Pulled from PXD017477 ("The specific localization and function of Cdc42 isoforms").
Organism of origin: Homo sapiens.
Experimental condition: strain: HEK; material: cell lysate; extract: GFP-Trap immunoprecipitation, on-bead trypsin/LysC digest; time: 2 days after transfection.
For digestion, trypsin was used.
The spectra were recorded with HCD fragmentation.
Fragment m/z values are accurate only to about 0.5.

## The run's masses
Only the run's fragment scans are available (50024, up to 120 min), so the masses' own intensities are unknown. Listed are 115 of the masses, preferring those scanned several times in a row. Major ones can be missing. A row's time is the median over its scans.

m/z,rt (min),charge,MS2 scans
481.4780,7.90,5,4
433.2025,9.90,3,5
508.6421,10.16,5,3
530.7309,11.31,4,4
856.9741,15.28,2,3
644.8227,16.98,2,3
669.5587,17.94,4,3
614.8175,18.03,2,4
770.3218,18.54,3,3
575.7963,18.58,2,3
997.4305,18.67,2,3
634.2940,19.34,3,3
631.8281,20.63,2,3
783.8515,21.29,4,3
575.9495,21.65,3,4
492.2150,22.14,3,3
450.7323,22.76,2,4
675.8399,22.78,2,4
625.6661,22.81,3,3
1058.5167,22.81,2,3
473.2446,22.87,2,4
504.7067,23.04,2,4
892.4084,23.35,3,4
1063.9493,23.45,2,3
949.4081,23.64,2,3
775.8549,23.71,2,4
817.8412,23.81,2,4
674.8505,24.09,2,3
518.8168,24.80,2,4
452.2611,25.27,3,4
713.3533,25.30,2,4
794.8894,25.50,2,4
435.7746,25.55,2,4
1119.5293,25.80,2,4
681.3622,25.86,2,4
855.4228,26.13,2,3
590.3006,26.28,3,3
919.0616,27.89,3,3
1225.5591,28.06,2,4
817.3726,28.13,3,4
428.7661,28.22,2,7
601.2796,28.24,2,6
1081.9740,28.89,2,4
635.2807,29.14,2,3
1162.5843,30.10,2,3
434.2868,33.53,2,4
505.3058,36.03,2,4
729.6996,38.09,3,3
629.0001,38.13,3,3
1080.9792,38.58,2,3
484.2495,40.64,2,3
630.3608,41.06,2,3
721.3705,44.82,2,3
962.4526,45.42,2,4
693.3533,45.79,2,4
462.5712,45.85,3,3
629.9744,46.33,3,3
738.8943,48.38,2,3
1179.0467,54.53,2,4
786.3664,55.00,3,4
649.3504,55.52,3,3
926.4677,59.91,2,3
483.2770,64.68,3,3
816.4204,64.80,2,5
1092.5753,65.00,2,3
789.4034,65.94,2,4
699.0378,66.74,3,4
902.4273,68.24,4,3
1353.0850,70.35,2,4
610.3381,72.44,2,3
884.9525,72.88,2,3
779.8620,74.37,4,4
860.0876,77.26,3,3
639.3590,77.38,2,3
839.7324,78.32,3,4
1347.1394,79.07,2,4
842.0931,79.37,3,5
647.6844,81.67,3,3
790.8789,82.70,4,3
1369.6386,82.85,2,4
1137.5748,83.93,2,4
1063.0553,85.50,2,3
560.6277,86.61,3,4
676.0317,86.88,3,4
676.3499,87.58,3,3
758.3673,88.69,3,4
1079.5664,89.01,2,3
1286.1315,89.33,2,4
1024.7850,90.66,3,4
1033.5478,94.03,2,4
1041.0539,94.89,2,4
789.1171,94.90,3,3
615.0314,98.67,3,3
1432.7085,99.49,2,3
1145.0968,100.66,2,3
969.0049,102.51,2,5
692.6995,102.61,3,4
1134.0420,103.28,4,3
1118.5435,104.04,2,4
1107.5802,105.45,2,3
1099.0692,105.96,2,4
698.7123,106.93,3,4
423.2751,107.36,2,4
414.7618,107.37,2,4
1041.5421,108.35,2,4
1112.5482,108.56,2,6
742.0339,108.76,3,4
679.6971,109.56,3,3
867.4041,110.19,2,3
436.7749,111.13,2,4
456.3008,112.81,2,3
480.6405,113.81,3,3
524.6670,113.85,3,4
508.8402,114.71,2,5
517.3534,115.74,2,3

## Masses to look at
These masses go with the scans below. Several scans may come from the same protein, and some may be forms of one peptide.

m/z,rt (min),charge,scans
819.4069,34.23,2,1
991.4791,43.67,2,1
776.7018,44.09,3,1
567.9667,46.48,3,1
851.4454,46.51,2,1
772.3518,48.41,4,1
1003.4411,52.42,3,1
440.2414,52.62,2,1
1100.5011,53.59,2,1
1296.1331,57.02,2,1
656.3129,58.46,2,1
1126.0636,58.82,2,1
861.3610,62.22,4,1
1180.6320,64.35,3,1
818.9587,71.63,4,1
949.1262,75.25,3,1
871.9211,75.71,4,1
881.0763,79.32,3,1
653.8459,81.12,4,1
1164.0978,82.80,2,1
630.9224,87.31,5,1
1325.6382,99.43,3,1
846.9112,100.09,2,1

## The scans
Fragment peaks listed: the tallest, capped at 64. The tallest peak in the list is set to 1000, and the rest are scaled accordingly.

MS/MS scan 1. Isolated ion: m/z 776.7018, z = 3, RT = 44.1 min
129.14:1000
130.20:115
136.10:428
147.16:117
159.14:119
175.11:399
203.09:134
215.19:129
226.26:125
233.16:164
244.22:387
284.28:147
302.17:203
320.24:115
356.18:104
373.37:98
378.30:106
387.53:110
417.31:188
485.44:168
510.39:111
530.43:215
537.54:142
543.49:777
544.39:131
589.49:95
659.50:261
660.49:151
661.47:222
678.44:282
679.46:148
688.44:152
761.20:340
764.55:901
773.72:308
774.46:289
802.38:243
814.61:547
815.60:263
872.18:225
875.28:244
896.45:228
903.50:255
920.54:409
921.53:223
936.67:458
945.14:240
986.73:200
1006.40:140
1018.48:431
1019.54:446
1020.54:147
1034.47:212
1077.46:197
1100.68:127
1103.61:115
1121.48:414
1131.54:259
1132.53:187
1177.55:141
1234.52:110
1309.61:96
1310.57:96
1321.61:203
Peak labels: y(1) = 147.16 | y(2) = 244.22 | y(6) = 678.44 | y(8) = 920.54 | y(9) = 1019.54 | y(9) 2+ = 510.39 | y(11) = 1177.55 | y(11) 2+ = 589.49 | y(15) 3+ = 543.49 | y(19) 2+ = 1100.68 | b(11) = 1309.61 | y(1)-H2O = 129.14 | y(2)-H2O = 226.26 | y(6)-NH3 = 661.47 | y(8)-NH3 = 903.50 | y(17)-H2O 2+ = 936.67 | b(6) or y(15) 2+ = 814.61 | Y immonium = 136.10 | y(6) isotope = 679.46 | y(8) isotope = 921.53 | y(9) isotope = 1020.54 | b(11) isotope = 1310.57
Ranking:
1. KYFDFLSSYSAVNQGHCHPK | 0.90
From: Ornithine aminotransferase, mitochondrial (OAT, P04181)

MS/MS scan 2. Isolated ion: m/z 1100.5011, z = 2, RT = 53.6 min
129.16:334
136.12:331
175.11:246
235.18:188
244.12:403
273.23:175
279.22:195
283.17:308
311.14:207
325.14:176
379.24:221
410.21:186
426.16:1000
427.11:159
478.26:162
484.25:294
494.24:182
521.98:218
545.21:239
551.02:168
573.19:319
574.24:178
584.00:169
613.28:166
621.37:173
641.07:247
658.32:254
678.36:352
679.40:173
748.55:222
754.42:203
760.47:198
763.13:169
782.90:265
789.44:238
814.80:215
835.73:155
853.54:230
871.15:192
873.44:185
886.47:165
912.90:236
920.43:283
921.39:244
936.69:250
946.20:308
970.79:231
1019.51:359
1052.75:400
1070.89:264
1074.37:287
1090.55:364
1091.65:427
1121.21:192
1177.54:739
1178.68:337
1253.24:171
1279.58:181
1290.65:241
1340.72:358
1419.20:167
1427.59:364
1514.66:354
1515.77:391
Against scan 1, this peptide measures about 128.10 Da lighter. The peaks in common include scan 1's y(2), y(6), y(8), y(9) and y(11).
Peak labels: y(2) = 244.12 | y(4) = 484.25 | y(5) = 621.37 | y(6) = 678.36 | y(8) = 920.43 | y(9) = 1019.51 | y(10) = 1090.55 | y(11) = 1177.54 | y(12) = 1340.72 | y(13) = 1427.59 | y(14) = 1514.66 | b(2) = 311.14 | b(3) = 426.16 | b(4) = 573.19 | y(1)-H2O = 129.16 | y(7)-NH3 = 789.44 | a(2) = 283.17 | a(4) = 545.21 | a(5) = 658.32 | p-H2O 2+ = 1091.65 | b(3) isotope = 427.11 | y(6) isotope = 679.40 | y(11) isotope = 1178.68 | y(14) isotope = 1515.77
Ranking:
1. YFDFLSSYSAVNQGHCHPK | 0.90
From: Ornithine aminotransferase, mitochondrial (OAT, P04181)

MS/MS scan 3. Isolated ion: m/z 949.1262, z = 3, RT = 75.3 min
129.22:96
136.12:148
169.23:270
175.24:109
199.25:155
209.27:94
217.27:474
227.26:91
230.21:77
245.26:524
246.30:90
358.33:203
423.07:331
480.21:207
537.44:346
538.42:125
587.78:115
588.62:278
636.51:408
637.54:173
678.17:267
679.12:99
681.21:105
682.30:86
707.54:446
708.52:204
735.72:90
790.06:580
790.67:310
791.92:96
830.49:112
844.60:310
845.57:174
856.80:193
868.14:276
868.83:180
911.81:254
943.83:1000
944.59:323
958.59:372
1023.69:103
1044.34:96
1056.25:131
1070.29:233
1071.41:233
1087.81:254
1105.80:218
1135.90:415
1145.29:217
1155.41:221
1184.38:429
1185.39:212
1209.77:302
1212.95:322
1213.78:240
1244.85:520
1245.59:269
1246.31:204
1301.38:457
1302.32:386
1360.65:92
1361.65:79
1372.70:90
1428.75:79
Peak labels: y(1) = 175.24 | y(5) = 537.44 | y(6) = 636.51 | y(7) = 707.54 | y(8) = 844.60 | y(8) 2+ = 423.07 | y(9) = 958.59 | y(13) = 1360.65 | y(13) 2+ = 681.21 | y(20) 2+ = 1087.81 | y(21) 2+ = 1145.29 | y(23) 2+ = 1244.85 | y(23) 3+ = 830.49 | y(24) 2+ = 1301.38 | y(24) 3+ = 868.14 | y(25) 3+ = 911.81 | b(2) = 245.26 | b(3) = 358.33 | b(12) = 1372.70 | b(19) 2+ = 1070.29 | b(20) 2+ = 1105.80 | b(21) 2+ = 1155.41 | b(2)-H2O = 227.26 | a(2) = 217.27 | y(17) 3+ or y(11) 2+ = 587.78 | y(5) isotope = 538.42 | y(6) isotope = 637.54 | y(7) isotope = 708.52 | y(8) isotope = 845.57 | y(13) isotope = 1361.65
Ranking:
1. LMLAQDEERQASLADCLNHAVGFASR | 0.90
From: Exportin-T (XPOT, O43592)

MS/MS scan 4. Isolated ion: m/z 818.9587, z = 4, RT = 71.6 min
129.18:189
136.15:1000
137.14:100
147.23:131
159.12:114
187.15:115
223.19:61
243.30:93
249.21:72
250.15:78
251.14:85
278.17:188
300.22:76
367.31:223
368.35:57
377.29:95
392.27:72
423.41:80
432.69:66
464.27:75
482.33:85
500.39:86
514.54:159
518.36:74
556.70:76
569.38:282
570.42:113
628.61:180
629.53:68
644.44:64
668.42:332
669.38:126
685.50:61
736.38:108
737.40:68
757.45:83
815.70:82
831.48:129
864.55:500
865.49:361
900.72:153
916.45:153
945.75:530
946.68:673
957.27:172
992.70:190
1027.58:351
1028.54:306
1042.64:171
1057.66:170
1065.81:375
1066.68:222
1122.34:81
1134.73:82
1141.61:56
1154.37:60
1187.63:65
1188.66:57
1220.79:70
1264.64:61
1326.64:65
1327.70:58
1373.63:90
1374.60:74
Peak labels: -
Ranking: unknown

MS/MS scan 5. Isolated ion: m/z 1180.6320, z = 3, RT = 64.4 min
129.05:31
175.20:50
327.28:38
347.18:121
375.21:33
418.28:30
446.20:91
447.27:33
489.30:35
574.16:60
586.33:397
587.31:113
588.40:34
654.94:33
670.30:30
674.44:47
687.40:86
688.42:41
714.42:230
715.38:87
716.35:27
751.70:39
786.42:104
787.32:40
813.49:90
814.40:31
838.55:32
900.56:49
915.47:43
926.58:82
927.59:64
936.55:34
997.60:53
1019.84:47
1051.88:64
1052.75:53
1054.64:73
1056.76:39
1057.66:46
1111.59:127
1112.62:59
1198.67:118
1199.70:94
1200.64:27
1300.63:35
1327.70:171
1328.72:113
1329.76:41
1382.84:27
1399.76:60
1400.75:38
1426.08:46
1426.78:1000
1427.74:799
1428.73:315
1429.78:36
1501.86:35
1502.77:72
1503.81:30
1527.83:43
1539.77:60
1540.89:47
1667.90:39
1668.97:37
Peak labels: -
Ranking: unidentified

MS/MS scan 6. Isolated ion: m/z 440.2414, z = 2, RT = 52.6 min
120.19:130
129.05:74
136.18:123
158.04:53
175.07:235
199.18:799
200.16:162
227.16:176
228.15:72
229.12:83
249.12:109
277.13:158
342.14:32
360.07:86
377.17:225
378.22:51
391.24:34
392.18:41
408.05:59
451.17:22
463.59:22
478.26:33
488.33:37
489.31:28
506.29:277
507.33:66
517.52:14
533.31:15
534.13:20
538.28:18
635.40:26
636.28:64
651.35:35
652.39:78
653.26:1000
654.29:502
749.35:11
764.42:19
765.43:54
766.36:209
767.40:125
Peak labels: y(1) = 175.07 | y(3) = 377.17 | y(4) = 506.29 | y(5) = 653.26 | y(6) = 766.36 | b(2) = 227.16 | y(1)-NH3 = 158.04 | y(2)-NH3 = 229.12 | y(3)-NH3 = 360.07 | y(4)-H2O = 488.33 | y(5)-H2O = 635.40 | y(5)-NH3 = 636.28 | y(6)-NH3 = 749.35 | a(2) = 199.18 | F immonium = 120.19 | y(3) isotope = 378.22 | y(4) isotope = 507.33 | y(5) isotope = 654.29 | y(6) isotope = 767.40
Ranking:
1. LLFEMAR | 0.90

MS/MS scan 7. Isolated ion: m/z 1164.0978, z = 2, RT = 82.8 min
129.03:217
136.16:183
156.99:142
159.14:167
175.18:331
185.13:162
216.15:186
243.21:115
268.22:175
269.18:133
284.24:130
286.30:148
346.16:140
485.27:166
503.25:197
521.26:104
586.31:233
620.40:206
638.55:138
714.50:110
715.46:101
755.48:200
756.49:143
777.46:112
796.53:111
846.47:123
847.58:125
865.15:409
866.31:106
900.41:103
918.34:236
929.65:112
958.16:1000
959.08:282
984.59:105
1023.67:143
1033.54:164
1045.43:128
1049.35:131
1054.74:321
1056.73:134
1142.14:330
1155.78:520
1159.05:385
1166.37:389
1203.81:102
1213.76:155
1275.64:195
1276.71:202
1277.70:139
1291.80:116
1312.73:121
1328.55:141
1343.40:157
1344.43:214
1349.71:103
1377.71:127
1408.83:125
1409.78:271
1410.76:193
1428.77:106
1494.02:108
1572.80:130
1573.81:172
Peak labels: y(1) = 175.18 | y(12) = 1312.73 | y(13) = 1409.78 | y(14) = 1572.80 | y(15) 2+ = 865.15 | y(16) 2+ = 929.65 | y(17) 2+ = 958.16 | b(3) = 284.24 | b(7) = 755.48 | y(3)-NH3 = 346.16 | y(7)-H2O = 777.46 | b(8)-H2O = 900.41 | b(11) or y(11) = 1213.76 | Y immonium = 136.16 | y(13) isotope = 1410.76
Ranking:
1. GIIEGERYPVVMSTYLGVMGR | 0.99
From: Importin-11 (IPO11, Q9UI26)

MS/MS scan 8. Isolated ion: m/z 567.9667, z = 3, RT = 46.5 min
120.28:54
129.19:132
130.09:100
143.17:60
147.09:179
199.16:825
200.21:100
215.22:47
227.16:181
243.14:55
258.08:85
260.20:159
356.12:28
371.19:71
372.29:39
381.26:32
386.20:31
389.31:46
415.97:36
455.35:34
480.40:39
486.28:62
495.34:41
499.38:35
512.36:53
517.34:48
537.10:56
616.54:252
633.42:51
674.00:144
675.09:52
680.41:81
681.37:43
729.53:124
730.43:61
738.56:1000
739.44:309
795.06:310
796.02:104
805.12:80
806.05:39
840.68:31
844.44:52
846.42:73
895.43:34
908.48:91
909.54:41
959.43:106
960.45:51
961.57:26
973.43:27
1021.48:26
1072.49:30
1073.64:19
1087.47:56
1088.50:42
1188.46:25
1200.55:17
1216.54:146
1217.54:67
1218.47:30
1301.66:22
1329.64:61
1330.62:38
Peak labels: y(1) = 147.09 | y(2) = 260.20 | y(3) = 389.31 | y(4) = 517.34 | y(6) = 729.53 | y(11) 2+ = 616.54 | y(12) 2+ = 674.00 | y(13) 2+ = 738.56 | y(14) 2+ = 795.06 | b(2) = 227.16 | b(3) = 356.12 | b(8) = 844.44 | b(9) = 973.43 | b(10) = 1072.49 | y(1)-H2O = 129.19 | y(2)-NH3 = 243.14 | y(4)-H2O = 499.38 | a(2) = 199.16 | y(6) isotope = 730.43 | b(10) isotope = 1073.64
Ranking:
1. LIEDGRGCEVIQEIK | 0.90
From: RNA-binding protein RO60 (RO60, P10155)

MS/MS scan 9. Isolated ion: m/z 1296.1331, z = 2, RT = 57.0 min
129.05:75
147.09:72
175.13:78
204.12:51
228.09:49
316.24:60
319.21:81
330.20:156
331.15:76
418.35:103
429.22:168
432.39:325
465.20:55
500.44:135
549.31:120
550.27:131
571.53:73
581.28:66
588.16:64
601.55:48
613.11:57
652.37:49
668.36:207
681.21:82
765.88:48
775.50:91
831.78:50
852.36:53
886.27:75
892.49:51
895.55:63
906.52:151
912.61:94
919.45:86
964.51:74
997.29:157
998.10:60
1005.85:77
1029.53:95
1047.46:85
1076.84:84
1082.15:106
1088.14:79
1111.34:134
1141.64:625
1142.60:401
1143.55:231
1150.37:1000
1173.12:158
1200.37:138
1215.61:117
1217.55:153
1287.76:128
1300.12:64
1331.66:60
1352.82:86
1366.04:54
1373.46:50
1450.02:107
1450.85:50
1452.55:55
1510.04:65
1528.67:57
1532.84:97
Peak labels: y(1) = 147.09 | y(3) = 319.21 | y(4) = 418.35 | y(5) = 581.28 | y(6) = 668.36 | y(9) = 1047.46 | y(13) = 1532.84 | y(18) 2+ = 1082.15 | b(3) = 330.20 | b(4) = 429.22 | b(5) = 500.44 | b(7) = 775.50 | b(8) = 912.61 | y(1)-H2O = 129.05 | y(9)-H2O = 1029.53 | b(8)-NH3 = 895.55
Ranking:
1. SNQVAFQHFQELDEHISYVATK | 0.99
From: Exocyst complex component 5 (EXOC5, O00471)

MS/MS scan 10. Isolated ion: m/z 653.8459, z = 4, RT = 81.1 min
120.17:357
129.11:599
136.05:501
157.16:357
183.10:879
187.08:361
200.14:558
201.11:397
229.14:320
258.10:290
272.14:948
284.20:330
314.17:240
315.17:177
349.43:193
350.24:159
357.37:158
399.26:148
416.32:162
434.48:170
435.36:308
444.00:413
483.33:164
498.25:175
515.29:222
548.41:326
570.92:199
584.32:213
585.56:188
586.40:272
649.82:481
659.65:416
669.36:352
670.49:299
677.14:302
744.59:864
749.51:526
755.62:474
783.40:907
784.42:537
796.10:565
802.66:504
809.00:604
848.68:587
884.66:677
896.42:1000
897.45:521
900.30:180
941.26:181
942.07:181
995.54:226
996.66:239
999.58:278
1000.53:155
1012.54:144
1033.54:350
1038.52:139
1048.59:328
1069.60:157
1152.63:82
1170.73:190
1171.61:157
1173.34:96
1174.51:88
Peak labels: y(3) = 416.32 | y(4) = 515.29 | y(4) 2+ = 258.10 | y(6) = 749.51 | y(7) 2+ = 444.00 | y(8) = 999.58 | y(15) 2+ = 884.66 | y(16) 2+ = 941.26 | y(18) 2+ = 1069.60 | y(21) 3+ = 796.10 | y(1)-H2O = 157.16 | y(3)-NH3 = 399.26 | y(4)-NH3 = 498.25 | b(3)-NH3 = 314.17 | b(10)-H2O = 1012.54 | a(2) = 200.14 | F immonium = 120.17 | y(8) isotope = 1000.53
Ranking:
1. QVCSGEQLANLDKNILHSFVQLR | 0.90
From: Exocyst complex component 5 (EXOC5, O00471)

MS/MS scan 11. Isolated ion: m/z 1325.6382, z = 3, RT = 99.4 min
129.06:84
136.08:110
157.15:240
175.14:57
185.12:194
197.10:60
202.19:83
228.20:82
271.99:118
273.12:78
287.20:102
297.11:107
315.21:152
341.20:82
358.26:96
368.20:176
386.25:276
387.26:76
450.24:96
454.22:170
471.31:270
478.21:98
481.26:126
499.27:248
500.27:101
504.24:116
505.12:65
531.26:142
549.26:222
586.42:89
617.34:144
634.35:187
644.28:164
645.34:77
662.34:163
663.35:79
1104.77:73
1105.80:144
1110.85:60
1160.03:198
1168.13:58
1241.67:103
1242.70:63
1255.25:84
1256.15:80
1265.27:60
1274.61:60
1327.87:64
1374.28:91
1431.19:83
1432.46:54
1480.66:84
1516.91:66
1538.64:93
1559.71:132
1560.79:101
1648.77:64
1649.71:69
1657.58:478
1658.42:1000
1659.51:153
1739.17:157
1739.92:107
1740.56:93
Peak labels: y(1) = 175.14 | y(24) 2+ = 1265.27 | y(26) 2+ = 1374.28 | y(28) 2+ = 1480.66 | y(30) 2+ = 1559.71 | y(32) 2+ = 1657.58 | y(33) 2+ = 1739.17 | b(2) = 185.12 | b(5) = 386.25 | b(6) = 499.27 | b(7) = 662.34 | b(33) 2+ = 1658.42 | b(5)-H2O = 368.20 | b(6)-H2O = 481.26 | b(7)-H2O = 644.28 | a(2) = 157.15 | a(6) = 471.31 | a(7) = 634.35 | Y immonium = 136.08 | b(6) isotope = 500.27 | b(7)-H2O isotope = 645.34 | b(7) isotope = 663.35
Ranking:
1. ALSGGLYPVSAVLCDD[-18.0106]DIM[+15.9949]LTIKPGEHGSTYGGNPLGCR | 0.05
2. ALSGGLYPVSAVLCDDD[-18.0106]IM[+15.9949]LTIKPGEHGSTYGGNPLGCR | 0.05
3. ALSGGLYPVSAVLCDDDIM[+15.9949]LTIKPGEHGST[-18.0106]YGGNPLGCR | 0.05
4. ALSGGLYPVSAVLCDDDIM[+15.9949]LT[-18.0106]IKPGEHGSTYGGNPLGCR | 0.05
The fragments leave the site open.
From: Ornithine aminotransferase, mitochondrial (OAT, P04181), if the peptide is right

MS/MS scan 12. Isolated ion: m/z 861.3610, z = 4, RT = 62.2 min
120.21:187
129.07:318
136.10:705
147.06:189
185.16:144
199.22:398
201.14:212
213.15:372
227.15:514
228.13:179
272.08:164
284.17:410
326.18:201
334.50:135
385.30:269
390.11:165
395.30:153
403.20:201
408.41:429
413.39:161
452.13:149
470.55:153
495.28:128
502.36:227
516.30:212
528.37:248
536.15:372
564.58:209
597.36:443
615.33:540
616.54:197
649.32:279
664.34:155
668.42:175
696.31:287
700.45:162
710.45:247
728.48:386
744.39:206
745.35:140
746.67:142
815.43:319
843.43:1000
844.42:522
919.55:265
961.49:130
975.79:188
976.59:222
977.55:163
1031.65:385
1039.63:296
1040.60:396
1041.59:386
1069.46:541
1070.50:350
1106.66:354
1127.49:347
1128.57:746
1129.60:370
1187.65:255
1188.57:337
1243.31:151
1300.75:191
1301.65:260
Peak labels: y(1) = 147.06 | y(2) = 284.17 | y(5) = 664.34 | y(16) 2+ = 975.79 | y(17) 2+ = 1040.60 | y(19) 2+ = 1187.65 | y(21) 2+ = 1300.75 | b(6) = 696.31 | b(7) = 843.43 | b(9) = 1069.46 | y(1)-H2O = 129.07 | y(15) 2+ or b(15) 2+ = 919.55 | b(17) 2+ or y(17)-H2O 2+ = 1031.65 | F immonium = 120.21 | Y immonium = 136.10 | b(7) isotope = 844.42 | b(9) isotope = 1070.50
Ranking:
1. GGYRDFFPEYMELCEPQS[-18.0106]YCPM[+15.9949]HHQDHK | 0.15
2. GGYRDFFPEYMELCE[-18.0106]PQSYCPM[+15.9949]HHQDHK | 0.15
3. GGYRDFFPEYMELCEPQSYCPM[+15.9949]HHQD[-18.0106]HK | 0.05
The fragments leave the site open.
From: M-phase inducer phosphatase 3 (CDC25C, P30307), if the peptide is right

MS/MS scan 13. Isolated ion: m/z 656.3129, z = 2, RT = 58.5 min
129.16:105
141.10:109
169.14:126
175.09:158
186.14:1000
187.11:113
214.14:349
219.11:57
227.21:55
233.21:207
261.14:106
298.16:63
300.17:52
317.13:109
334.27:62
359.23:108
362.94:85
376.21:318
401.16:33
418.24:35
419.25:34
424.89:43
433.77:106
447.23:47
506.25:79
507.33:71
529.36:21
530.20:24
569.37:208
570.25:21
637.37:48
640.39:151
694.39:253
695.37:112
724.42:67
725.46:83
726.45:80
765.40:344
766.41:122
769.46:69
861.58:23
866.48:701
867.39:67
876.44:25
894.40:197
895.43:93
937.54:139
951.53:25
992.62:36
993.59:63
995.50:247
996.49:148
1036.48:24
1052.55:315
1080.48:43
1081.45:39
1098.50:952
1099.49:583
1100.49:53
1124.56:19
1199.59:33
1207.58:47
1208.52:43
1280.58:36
Peak labels: y(1) = 175.09 | y(3) = 359.23 | y(4) = 506.25 | y(5) = 637.37 | y(6) = 694.39 | y(7) = 765.40 | y(8) = 894.40 | y(9) = 995.50 | y(10) = 1098.50 | b(2) = 214.14 | b(3) = 317.13 | b(4) = 418.24 | y(8)-H2O = 876.44 | y(10)-H2O = 1080.48 | b(3)-NH3 = 300.17 | b(4)-NH3 = 401.16 | b(5)-NH3 = 530.20 | a(2) = 186.14 | y(6) isotope = 695.37 | y(7) isotope = 766.41 | y(8) isotope = 895.43 | y(9) isotope = 996.49 | y(10) isotope = 1099.49
Ranking:
1. NVCTEAGMFAIR | 0.90
From: 26S proteasome regulatory subunit 10B (PSMC6, P62333)

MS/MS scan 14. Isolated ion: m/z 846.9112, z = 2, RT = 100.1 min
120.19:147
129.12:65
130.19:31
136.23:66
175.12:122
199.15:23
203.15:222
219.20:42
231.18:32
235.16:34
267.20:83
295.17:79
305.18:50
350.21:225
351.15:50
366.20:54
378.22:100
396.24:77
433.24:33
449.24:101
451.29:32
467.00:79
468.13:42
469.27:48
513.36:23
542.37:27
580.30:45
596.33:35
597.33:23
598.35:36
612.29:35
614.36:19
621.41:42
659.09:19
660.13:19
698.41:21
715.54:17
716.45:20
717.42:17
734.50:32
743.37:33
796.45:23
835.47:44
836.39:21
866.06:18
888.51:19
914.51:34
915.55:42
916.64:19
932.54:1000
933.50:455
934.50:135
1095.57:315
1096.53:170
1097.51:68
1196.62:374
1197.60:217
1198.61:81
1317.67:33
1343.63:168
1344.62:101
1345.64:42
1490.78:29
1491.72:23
Peak labels: y(5) = 621.41 | y(6) = 734.50 | y(7) = 835.47 | y(8) = 932.54 | y(8) 2+ = 467.00 | y(9) = 1095.57 | y(10) = 1196.62 | y(11) = 1343.63 | y(12) = 1490.78 | b(2) = 203.15 | b(3) = 350.21 | b(5) = 598.35 | y(6)-H2O = 716.45 | y(8)-H2O = 914.51 | y(8)-NH3 = 915.55 | b(5)-H2O = 580.30 | b(6)-H2O = 743.37 | a(4) = 469.27 | y(1) or a(2) = 175.12 | F immonium = 120.19 | Y immonium = 136.23 | b(3) isotope = 351.15 | y(7) isotope = 836.39 | y(8)-NH3 isotope = 916.64 | y(8) isotope = 933.50 | y(9) isotope = 1096.53 | y(10) isotope = 1197.60 | y(11) isotope = 1344.62 | y(12) isotope = 1491.72
Ranking:
1. MAFFTYPTLTEICR | 0.90
From: Importin-11 (IPO11, Q9UI26)

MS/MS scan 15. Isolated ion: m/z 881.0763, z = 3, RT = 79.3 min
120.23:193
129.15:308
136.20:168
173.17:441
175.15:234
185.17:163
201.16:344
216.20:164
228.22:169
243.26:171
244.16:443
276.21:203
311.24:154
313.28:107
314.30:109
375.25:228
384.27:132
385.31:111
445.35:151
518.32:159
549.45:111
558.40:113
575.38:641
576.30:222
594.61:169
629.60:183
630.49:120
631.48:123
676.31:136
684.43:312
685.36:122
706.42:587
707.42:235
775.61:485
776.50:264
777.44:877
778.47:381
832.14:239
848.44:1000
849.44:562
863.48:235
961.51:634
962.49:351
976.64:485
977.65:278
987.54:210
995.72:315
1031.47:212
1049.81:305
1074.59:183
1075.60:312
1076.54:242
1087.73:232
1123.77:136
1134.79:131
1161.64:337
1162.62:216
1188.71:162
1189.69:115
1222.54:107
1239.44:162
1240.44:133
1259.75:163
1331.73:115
Peak labels: y(1) = 175.15 | y(4) = 518.32 | y(5) = 575.38 | y(6) = 706.42 | y(7) = 777.44 | y(8) = 848.44 | y(9) = 961.51 | y(10) = 1074.59 | y(11) = 1161.64 | y(14) 2+ = 775.61 | b(2) = 244.16 | b(3) = 375.25 | b(10) = 1239.44 | b(11) 2+ = 684.43 | y(5)-NH3 = 558.40 | b(10)-NH3 = 1222.54 | b(14)-H2O 2+ = 832.14 | a(2) = 216.20 | F immonium = 120.23 | y(5) isotope = 576.30 | y(6) isotope = 707.42 | y(7) isotope = 778.47 | y(9) isotope = 962.49 | y(11) isotope = 1162.62 | b(10) isotope = 1240.44
Ranking:
1. NEMNCKEDQFQLSLLAAMGNTQR | 0.90
From: Coatomer subunit beta (COPB1, P53618)

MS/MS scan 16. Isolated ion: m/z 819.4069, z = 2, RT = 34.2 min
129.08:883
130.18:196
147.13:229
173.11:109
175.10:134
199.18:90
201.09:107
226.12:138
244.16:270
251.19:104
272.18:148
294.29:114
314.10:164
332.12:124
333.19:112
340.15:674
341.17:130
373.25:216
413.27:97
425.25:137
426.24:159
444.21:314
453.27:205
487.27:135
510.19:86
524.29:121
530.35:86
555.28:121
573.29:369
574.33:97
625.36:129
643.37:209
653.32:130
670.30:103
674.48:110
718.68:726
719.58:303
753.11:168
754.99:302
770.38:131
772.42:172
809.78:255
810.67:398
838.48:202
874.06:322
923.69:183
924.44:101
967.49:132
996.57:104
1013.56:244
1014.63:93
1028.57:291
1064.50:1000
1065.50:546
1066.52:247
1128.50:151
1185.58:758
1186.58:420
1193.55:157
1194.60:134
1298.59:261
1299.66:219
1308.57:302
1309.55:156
Peak labels: y(2) = 272.18 | y(3) = 373.25 | y(4) = 487.27 | y(6) = 643.37 | y(7) = 772.42 | y(9) = 1013.56 | y(10) = 1128.50 | y(11) = 1185.58 | y(12) = 1298.59 | y(13) 2+ = 718.68 | b(3) = 340.15 | b(4) = 453.27 | b(5) = 510.19 | y(9)-NH3 = 996.57 | a(4) = 425.25 | a(8) = 838.48 | a(9) = 967.49 | y(1) or a(2) = 175.10 | b(6) or y(6)-H2O = 625.36 | p-H2O 2+ = 810.67 | y(9) isotope = 1014.63 | y(11) isotope = 1186.58 | y(12) isotope = 1299.66
Ranking:
1. VCHLGDQLEGVNTPR | 0.90
From: Exocyst complex component 5 (EXOC5, O00471)

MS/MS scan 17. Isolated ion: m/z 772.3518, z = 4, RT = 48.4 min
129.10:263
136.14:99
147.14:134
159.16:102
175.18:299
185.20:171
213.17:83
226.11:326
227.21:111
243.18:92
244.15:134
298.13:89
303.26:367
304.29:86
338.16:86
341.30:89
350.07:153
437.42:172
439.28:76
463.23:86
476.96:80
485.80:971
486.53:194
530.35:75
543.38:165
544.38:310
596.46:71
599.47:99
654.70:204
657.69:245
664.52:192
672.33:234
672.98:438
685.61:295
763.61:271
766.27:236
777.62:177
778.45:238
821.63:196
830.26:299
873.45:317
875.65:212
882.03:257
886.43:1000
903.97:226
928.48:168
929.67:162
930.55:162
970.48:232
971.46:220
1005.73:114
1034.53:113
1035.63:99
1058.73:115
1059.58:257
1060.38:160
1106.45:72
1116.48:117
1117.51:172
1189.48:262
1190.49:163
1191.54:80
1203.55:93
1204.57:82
Peak labels: y(1) = 175.18 | y(2) = 303.26 | y(5) 2+ = 338.16 | y(7) = 873.45 | y(7) 2+ = 437.42 | y(8) = 970.48 | y(8) 2+ = 485.80 | y(11) 2+ = 672.33 | y(20) 2+ = 1203.55 | b(3) = 350.07 | b(4) = 463.23 | b(10) = 1189.48 | b(10) isotope = 1190.49
Ranking:
1. DCMLMSHLEEPKVTEDEEPPTEQDKR | 0.90
From: Importin-11 (IPO11, Q9UI26)

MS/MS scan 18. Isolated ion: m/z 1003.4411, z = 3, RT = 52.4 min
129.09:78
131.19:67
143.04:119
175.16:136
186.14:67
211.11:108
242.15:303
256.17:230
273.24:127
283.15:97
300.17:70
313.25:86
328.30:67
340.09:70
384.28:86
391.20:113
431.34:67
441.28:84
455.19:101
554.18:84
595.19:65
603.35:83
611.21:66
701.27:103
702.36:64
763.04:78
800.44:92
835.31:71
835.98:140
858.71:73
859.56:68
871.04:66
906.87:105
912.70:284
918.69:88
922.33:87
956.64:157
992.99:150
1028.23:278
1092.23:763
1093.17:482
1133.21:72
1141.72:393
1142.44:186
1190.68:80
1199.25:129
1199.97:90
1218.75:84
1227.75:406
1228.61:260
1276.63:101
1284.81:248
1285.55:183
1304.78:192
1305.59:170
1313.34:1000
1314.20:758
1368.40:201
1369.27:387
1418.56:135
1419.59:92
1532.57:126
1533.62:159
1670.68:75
Peak labels: y(1) = 175.16 | y(3) = 391.20 | y(13) = 1418.56 | y(14) = 1532.57 | y(15) 2+ = 835.31 | y(16) 2+ = 871.04 | y(20) 2+ = 1028.23 | y(22) 2+ = 1092.23 | y(23) 2+ = 1141.72 | y(24) 2+ = 1199.25 | y(25) 2+ = 1227.75 | y(26) 2+ = 1284.81 | y(27) 2+ = 1313.34 | y(28) 3+ = 918.69 | b(2) = 143.04 | b(3) = 256.17 | b(4) = 384.28 | b(5) = 441.28 | y(25)-H2O 2+ = 1218.75 | b(7)-NH3 = 595.19 | y(13) isotope = 1419.59
Ranking:
1. AAIQGNGDVGAAAATAHNGFSCSNCS[-18.0106]M[+15.9949]LSER | 0.20
2. AAIQGNGDVGAAAATAHNGFSCS[-18.0106]NCSM[+15.9949]LSER | 0.10
The fragments leave the site open.
From: SUN domain-containing protein 1 (SUN1, O94901), if the peptide is right

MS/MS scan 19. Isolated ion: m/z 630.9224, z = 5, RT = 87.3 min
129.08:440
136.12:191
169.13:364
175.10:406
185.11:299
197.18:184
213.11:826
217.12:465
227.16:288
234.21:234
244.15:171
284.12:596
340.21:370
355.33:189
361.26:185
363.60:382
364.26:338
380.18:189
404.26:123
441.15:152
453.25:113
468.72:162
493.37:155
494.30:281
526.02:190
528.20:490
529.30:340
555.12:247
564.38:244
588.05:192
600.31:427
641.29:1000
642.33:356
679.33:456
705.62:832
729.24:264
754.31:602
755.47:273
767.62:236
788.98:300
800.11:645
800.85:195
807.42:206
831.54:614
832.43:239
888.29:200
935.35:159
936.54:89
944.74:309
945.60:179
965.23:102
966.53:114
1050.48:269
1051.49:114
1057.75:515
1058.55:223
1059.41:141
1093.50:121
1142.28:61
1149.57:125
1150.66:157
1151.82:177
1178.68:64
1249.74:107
Peak labels: y(1) = 175.10 | y(4) = 493.37 | y(5) = 564.38 | y(6) = 679.33 | y(6) 2+ = 340.21 | y(7) = 807.42 | y(7) 2+ = 404.26 | y(8) 2+ = 468.72 | y(9) = 1050.48 | y(9) 2+ = 526.02 | y(10) = 1149.57 | y(14) 2+ = 831.54 | y(15) 2+ = 888.29 | y(16) 2+ = 944.74 | y(18) 2+ = 1057.75 | y(19) 2+ = 1093.50 | y(19) 3+ = 729.24 | y(20) 2+ = 1150.66 | y(20) 3+ = 767.62 | y(21) 3+ = 800.11 | b(4) = 528.20 | b(5) = 641.29 | b(6) = 754.31 | b(8) = 966.53 | y(20)-NH3 2+ = 1142.28 | b(2)-H2O = 244.15 | y(18) 3+ or y(12) 2+ = 705.62 | b(5) isotope = 642.33 | b(6) isotope = 755.47 | y(9) isotope = 1051.49
Ranking:
1. NFEHLIPDAPELIHDFLVNEKDASCKR | 0.90
From: Coatomer subunit beta (COPB1, P53618)

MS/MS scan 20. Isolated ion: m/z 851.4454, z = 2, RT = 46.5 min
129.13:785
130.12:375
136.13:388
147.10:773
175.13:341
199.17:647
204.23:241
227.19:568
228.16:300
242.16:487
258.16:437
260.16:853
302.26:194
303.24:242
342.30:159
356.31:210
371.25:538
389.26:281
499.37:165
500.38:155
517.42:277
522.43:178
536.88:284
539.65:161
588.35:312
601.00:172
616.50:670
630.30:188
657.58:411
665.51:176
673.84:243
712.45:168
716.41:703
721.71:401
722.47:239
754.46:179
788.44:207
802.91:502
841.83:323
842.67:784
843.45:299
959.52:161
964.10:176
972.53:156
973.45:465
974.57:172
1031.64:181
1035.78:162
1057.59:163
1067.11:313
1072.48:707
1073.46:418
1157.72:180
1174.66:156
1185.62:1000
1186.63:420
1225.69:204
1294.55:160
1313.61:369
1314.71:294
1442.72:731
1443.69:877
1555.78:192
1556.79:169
Same neutral mass as scan 8, at another charge and at about the same time. Recurring here: scan 8's b(9), b(10), y(1), y(2), y(3), y(4), y(11) 2+ and y(12) 2+.
Peak labels: y(1) = 147.10 | y(2) = 260.16 | y(3) = 389.26 | y(4) = 517.42 | y(5) = 630.30 | y(10) = 1174.66 | y(11) 2+ = 616.50 | y(12) 2+ = 673.84 | b(2) = 227.19 | b(3) = 356.31 | b(9) = 973.45 | b(10) = 1072.48 | b(10) 2+ = 536.88 | b(11) = 1185.62 | b(12) = 1313.61 | b(12) 2+ = 657.58 | b(13) = 1442.72 | b(14) = 1555.78 | y(1)-H2O = 129.13 | y(2)-H2O = 242.16 | y(4)-H2O = 499.37 | y(6)-NH3 = 712.45 | a(2) = 199.17 | b(7) 2+ or y(3)-H2O = 371.25 | p-H2O 2+ = 842.67 | b(9) isotope = 974.57 | b(10) isotope = 1073.46 | b(11) isotope = 1186.63 | b(12) isotope = 1314.71 | b(14) isotope = 1556.79
Ranking:
1. LIEDGRGCEVIQEIK | 0.90
From: RNA-binding protein RO60 (RO60, P10155)

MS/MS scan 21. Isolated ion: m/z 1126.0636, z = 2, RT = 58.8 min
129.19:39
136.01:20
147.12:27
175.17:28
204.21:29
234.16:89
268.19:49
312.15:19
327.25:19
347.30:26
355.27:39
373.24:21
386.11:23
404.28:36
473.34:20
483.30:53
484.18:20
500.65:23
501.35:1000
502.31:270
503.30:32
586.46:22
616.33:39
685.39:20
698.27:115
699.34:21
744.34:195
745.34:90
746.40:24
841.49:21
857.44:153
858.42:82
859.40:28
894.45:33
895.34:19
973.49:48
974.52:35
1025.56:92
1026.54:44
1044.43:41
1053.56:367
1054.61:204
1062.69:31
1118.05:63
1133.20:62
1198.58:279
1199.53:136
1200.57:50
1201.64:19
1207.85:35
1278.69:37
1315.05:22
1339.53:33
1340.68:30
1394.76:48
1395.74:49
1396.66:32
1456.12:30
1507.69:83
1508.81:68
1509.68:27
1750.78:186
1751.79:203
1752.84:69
Peak labels: y(1) = 147.12 | y(2) = 234.16 | y(3) = 347.30 | y(4) = 404.28 | y(5) = 501.35 | y(6) = 616.33 | y(9) = 859.40 | y(11) = 973.49 | y(12) = 1044.43 | y(14) = 1198.58 | y(16) = 1394.76 | y(16) 2+ = 698.27 | b(3) = 373.24 | b(7) = 857.44 | b(9) = 1053.56 | b(12) = 1278.69 | b(18) = 1750.78 | y(5)-H2O = 483.30 | y(9)-H2O = 841.49 | b(2)-H2O = 268.19 | b(3)-H2O = 355.27 | a(9) = 1025.56 | y(8) or b(6) = 744.34 | y(17) or b(15) = 1507.69 | b(7) isotope = 858.42 | y(11) isotope = 974.52 | b(9) isotope = 1054.61 | y(14) isotope = 1199.53 | y(16) isotope = 1395.74 | b(18) isotope = 1751.79
Ranking:
1. RESELELPVPGAGGDGADPGLSK | 0.99
From: Isoform 6 of RNA binding protein fox-1 homolog 2 (RBFOX2, O43251-6)

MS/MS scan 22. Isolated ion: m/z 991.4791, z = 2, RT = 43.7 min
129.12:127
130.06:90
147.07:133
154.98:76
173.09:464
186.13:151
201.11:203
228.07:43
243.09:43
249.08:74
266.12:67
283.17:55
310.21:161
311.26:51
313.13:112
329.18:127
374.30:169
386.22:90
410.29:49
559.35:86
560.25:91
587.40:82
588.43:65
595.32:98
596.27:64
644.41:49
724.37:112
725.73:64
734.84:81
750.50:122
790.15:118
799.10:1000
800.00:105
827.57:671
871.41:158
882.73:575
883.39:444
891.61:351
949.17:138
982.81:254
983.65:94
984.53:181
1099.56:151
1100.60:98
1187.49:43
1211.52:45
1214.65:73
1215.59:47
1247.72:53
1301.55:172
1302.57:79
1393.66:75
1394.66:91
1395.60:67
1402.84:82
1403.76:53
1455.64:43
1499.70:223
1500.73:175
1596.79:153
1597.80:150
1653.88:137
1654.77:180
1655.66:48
Peak labels: y(1) = 147.07 | y(2) = 310.21 | y(4) = 595.32 | y(5) = 724.37 | y(6) = 871.41 | y(7) = 984.53 | y(8) = 1099.56 | y(9) = 1214.65 | y(10) = 1301.55 | y(11) = 1402.84 | y(12) = 1499.70 | y(13) = 1596.79 | y(13) 2+ = 799.10 | y(14) = 1653.88 | y(14) 2+ = 827.57 | y(15) 2+ = 891.61 | b(2) = 201.11 | b(3) = 329.18 | b(4) = 386.22 | b(9) = 883.39 | y(1)-H2O = 129.12 | b(15)-H2O = 1654.77 | a(2) = 173.09 | y(12) 2+ or b(8)-H2O = 750.50 | y(8) isotope = 1100.60 | y(9) isotope = 1215.59 | y(10) isotope = 1302.57 | y(11) isotope = 1403.76 | y(12) isotope = 1500.73 | y(13) isotope = 1597.80
Ranking:
1. TVQGPPTSDDIFEREYK | 0.99
From: Ornithine aminotransferase, mitochondrial (OAT, P04181)

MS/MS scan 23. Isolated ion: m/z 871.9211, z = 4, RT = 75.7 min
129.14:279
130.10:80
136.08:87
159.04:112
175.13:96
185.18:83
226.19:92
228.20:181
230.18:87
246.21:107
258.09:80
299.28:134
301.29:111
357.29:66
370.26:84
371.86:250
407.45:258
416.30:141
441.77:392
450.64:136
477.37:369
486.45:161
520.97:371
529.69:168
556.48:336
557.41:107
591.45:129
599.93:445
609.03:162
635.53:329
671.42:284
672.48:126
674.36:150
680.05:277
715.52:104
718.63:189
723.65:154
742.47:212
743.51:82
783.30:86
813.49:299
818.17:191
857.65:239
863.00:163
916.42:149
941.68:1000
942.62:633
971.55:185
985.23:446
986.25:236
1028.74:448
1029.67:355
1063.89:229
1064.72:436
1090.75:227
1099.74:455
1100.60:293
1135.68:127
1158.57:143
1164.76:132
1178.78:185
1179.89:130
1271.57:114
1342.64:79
Peak labels: y(1) = 175.13 | y(6) = 674.36 | y(8) = 916.42 | y(10) = 1158.57 | y(11) = 1271.57 | y(12) = 1342.64 | y(17) 2+ = 857.65 | y(19) 2+ = 941.68 | y(20) 2+ = 985.23 | y(21) 2+ = 1028.74 | y(23) 2+ = 1099.74 | y(25) 2+ = 1178.78 | b(4) = 416.30 | b(7) = 671.42 | b(8) = 742.47 | b(8) 2+ = 371.86 | b(9) = 813.49 | b(9) 2+ = 407.45 | b(11) = 971.55 | b(11) 2+ = 486.45 | b(14) 2+ = 609.03 | b(16) 2+ = 680.05 | b(17) 2+ = 715.52 | y(23)-H2O 2+ = 1090.75 | b(2)-H2O = 226.19 | a(1) = 129.14 | b(7) isotope = 672.48 | b(8) isotope = 743.51
Ranking:
1. RSTAPSAAASASASAAASSPAGGGAEALELLEHCGVCR | 0.90
From: Transcription intermediary factor 1-beta (TRIM28, Q13263)

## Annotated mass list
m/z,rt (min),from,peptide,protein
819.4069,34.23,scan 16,VCHLGDQLEGVNTPR,EXOC5
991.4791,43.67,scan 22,TVQGPPTSDDIFEREYK,OAT
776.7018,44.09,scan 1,KYFDFLSSYSAVNQGHCHPK,OAT
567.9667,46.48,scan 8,LIEDGRGCEVIQEIK,RO60
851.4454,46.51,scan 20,LIEDGRGCEVIQEIK,RO60
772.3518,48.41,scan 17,DCMLMSHLEEPKVTEDEEPPTEQDKR,IPO11
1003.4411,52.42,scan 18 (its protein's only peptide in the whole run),AAIQGNGDVGAAAATAHNGFSCSNCS[-18.0106]M[+15.9949]LSER (only a guess),"SUN1, if the peptide is right (rests on one peptide)"
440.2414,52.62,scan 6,LLFEMAR,-
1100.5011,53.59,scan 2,YFDFLSSYSAVNQGHCHPK,OAT
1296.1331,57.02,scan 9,SNQVAFQHFQELDEHISYVATK,EXOC5
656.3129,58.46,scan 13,NVCTEAGMFAIR,PSMC6
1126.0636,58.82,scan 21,RESELELPVPGAGGDGADPGLSK,RBFOX2
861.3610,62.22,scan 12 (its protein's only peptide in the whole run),GGYRDFFPEYMELCEPQS[-18.0106]YCPM[+15.9949]HHQDHK (only a guess),"CDC25C, if the peptide is right (rests on one peptide)"
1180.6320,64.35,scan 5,no label,-
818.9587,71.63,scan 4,no label,-
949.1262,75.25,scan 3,LMLAQDEERQASLADCLNHAVGFASR,XPOT
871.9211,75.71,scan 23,RSTAPSAAASASASAAASSPAGGGAEALELLEHCGVCR,TRIM28
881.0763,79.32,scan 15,NEMNCKEDQFQLSLLAAMGNTQR,COPB1
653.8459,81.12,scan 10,QVCSGEQLANLDKNILHSFVQLR,EXOC5
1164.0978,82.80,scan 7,GIIEGERYPVVMSTYLGVMGR,IPO11
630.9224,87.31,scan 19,NFEHLIPDAPELIHDFLVNEKDASCKR,COPB1
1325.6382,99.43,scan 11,ALSGGLYPVSAVLCDD[-18.0106]DIM[+15.9949]LTIKPGEHGSTYGGNPLGCR (only a guess),"OAT, if the peptide is right"
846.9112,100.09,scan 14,MAFFTYPTLTEICR,IPO11

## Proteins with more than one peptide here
- Scans 1, 2 and 22: 3 peptides of Ornithine aminotransferase, mitochondrial (OAT, P04181). These scans cover residues 33-49 and 77-96 of its 439 residues. Scan 11 may belong here too.
- Scans 7, 14 and 17: 3 peptides of Importin-11 (IPO11, Q9UI26). These scans cover residues 354-367, 777-797 and 893-918 of its 975 residues.
- Scans 9, 10 and 16: 3 peptides of Exocyst complex component 5 (EXOC5, O00471). These scans cover residues 88-124 and 673-695 of its 708 residues.
- Scans 15 and 19: 2 peptides of Coatomer subunit beta (COPB1, P53618). These scans cover residues 165-191 and 680-702 of its 953 residues.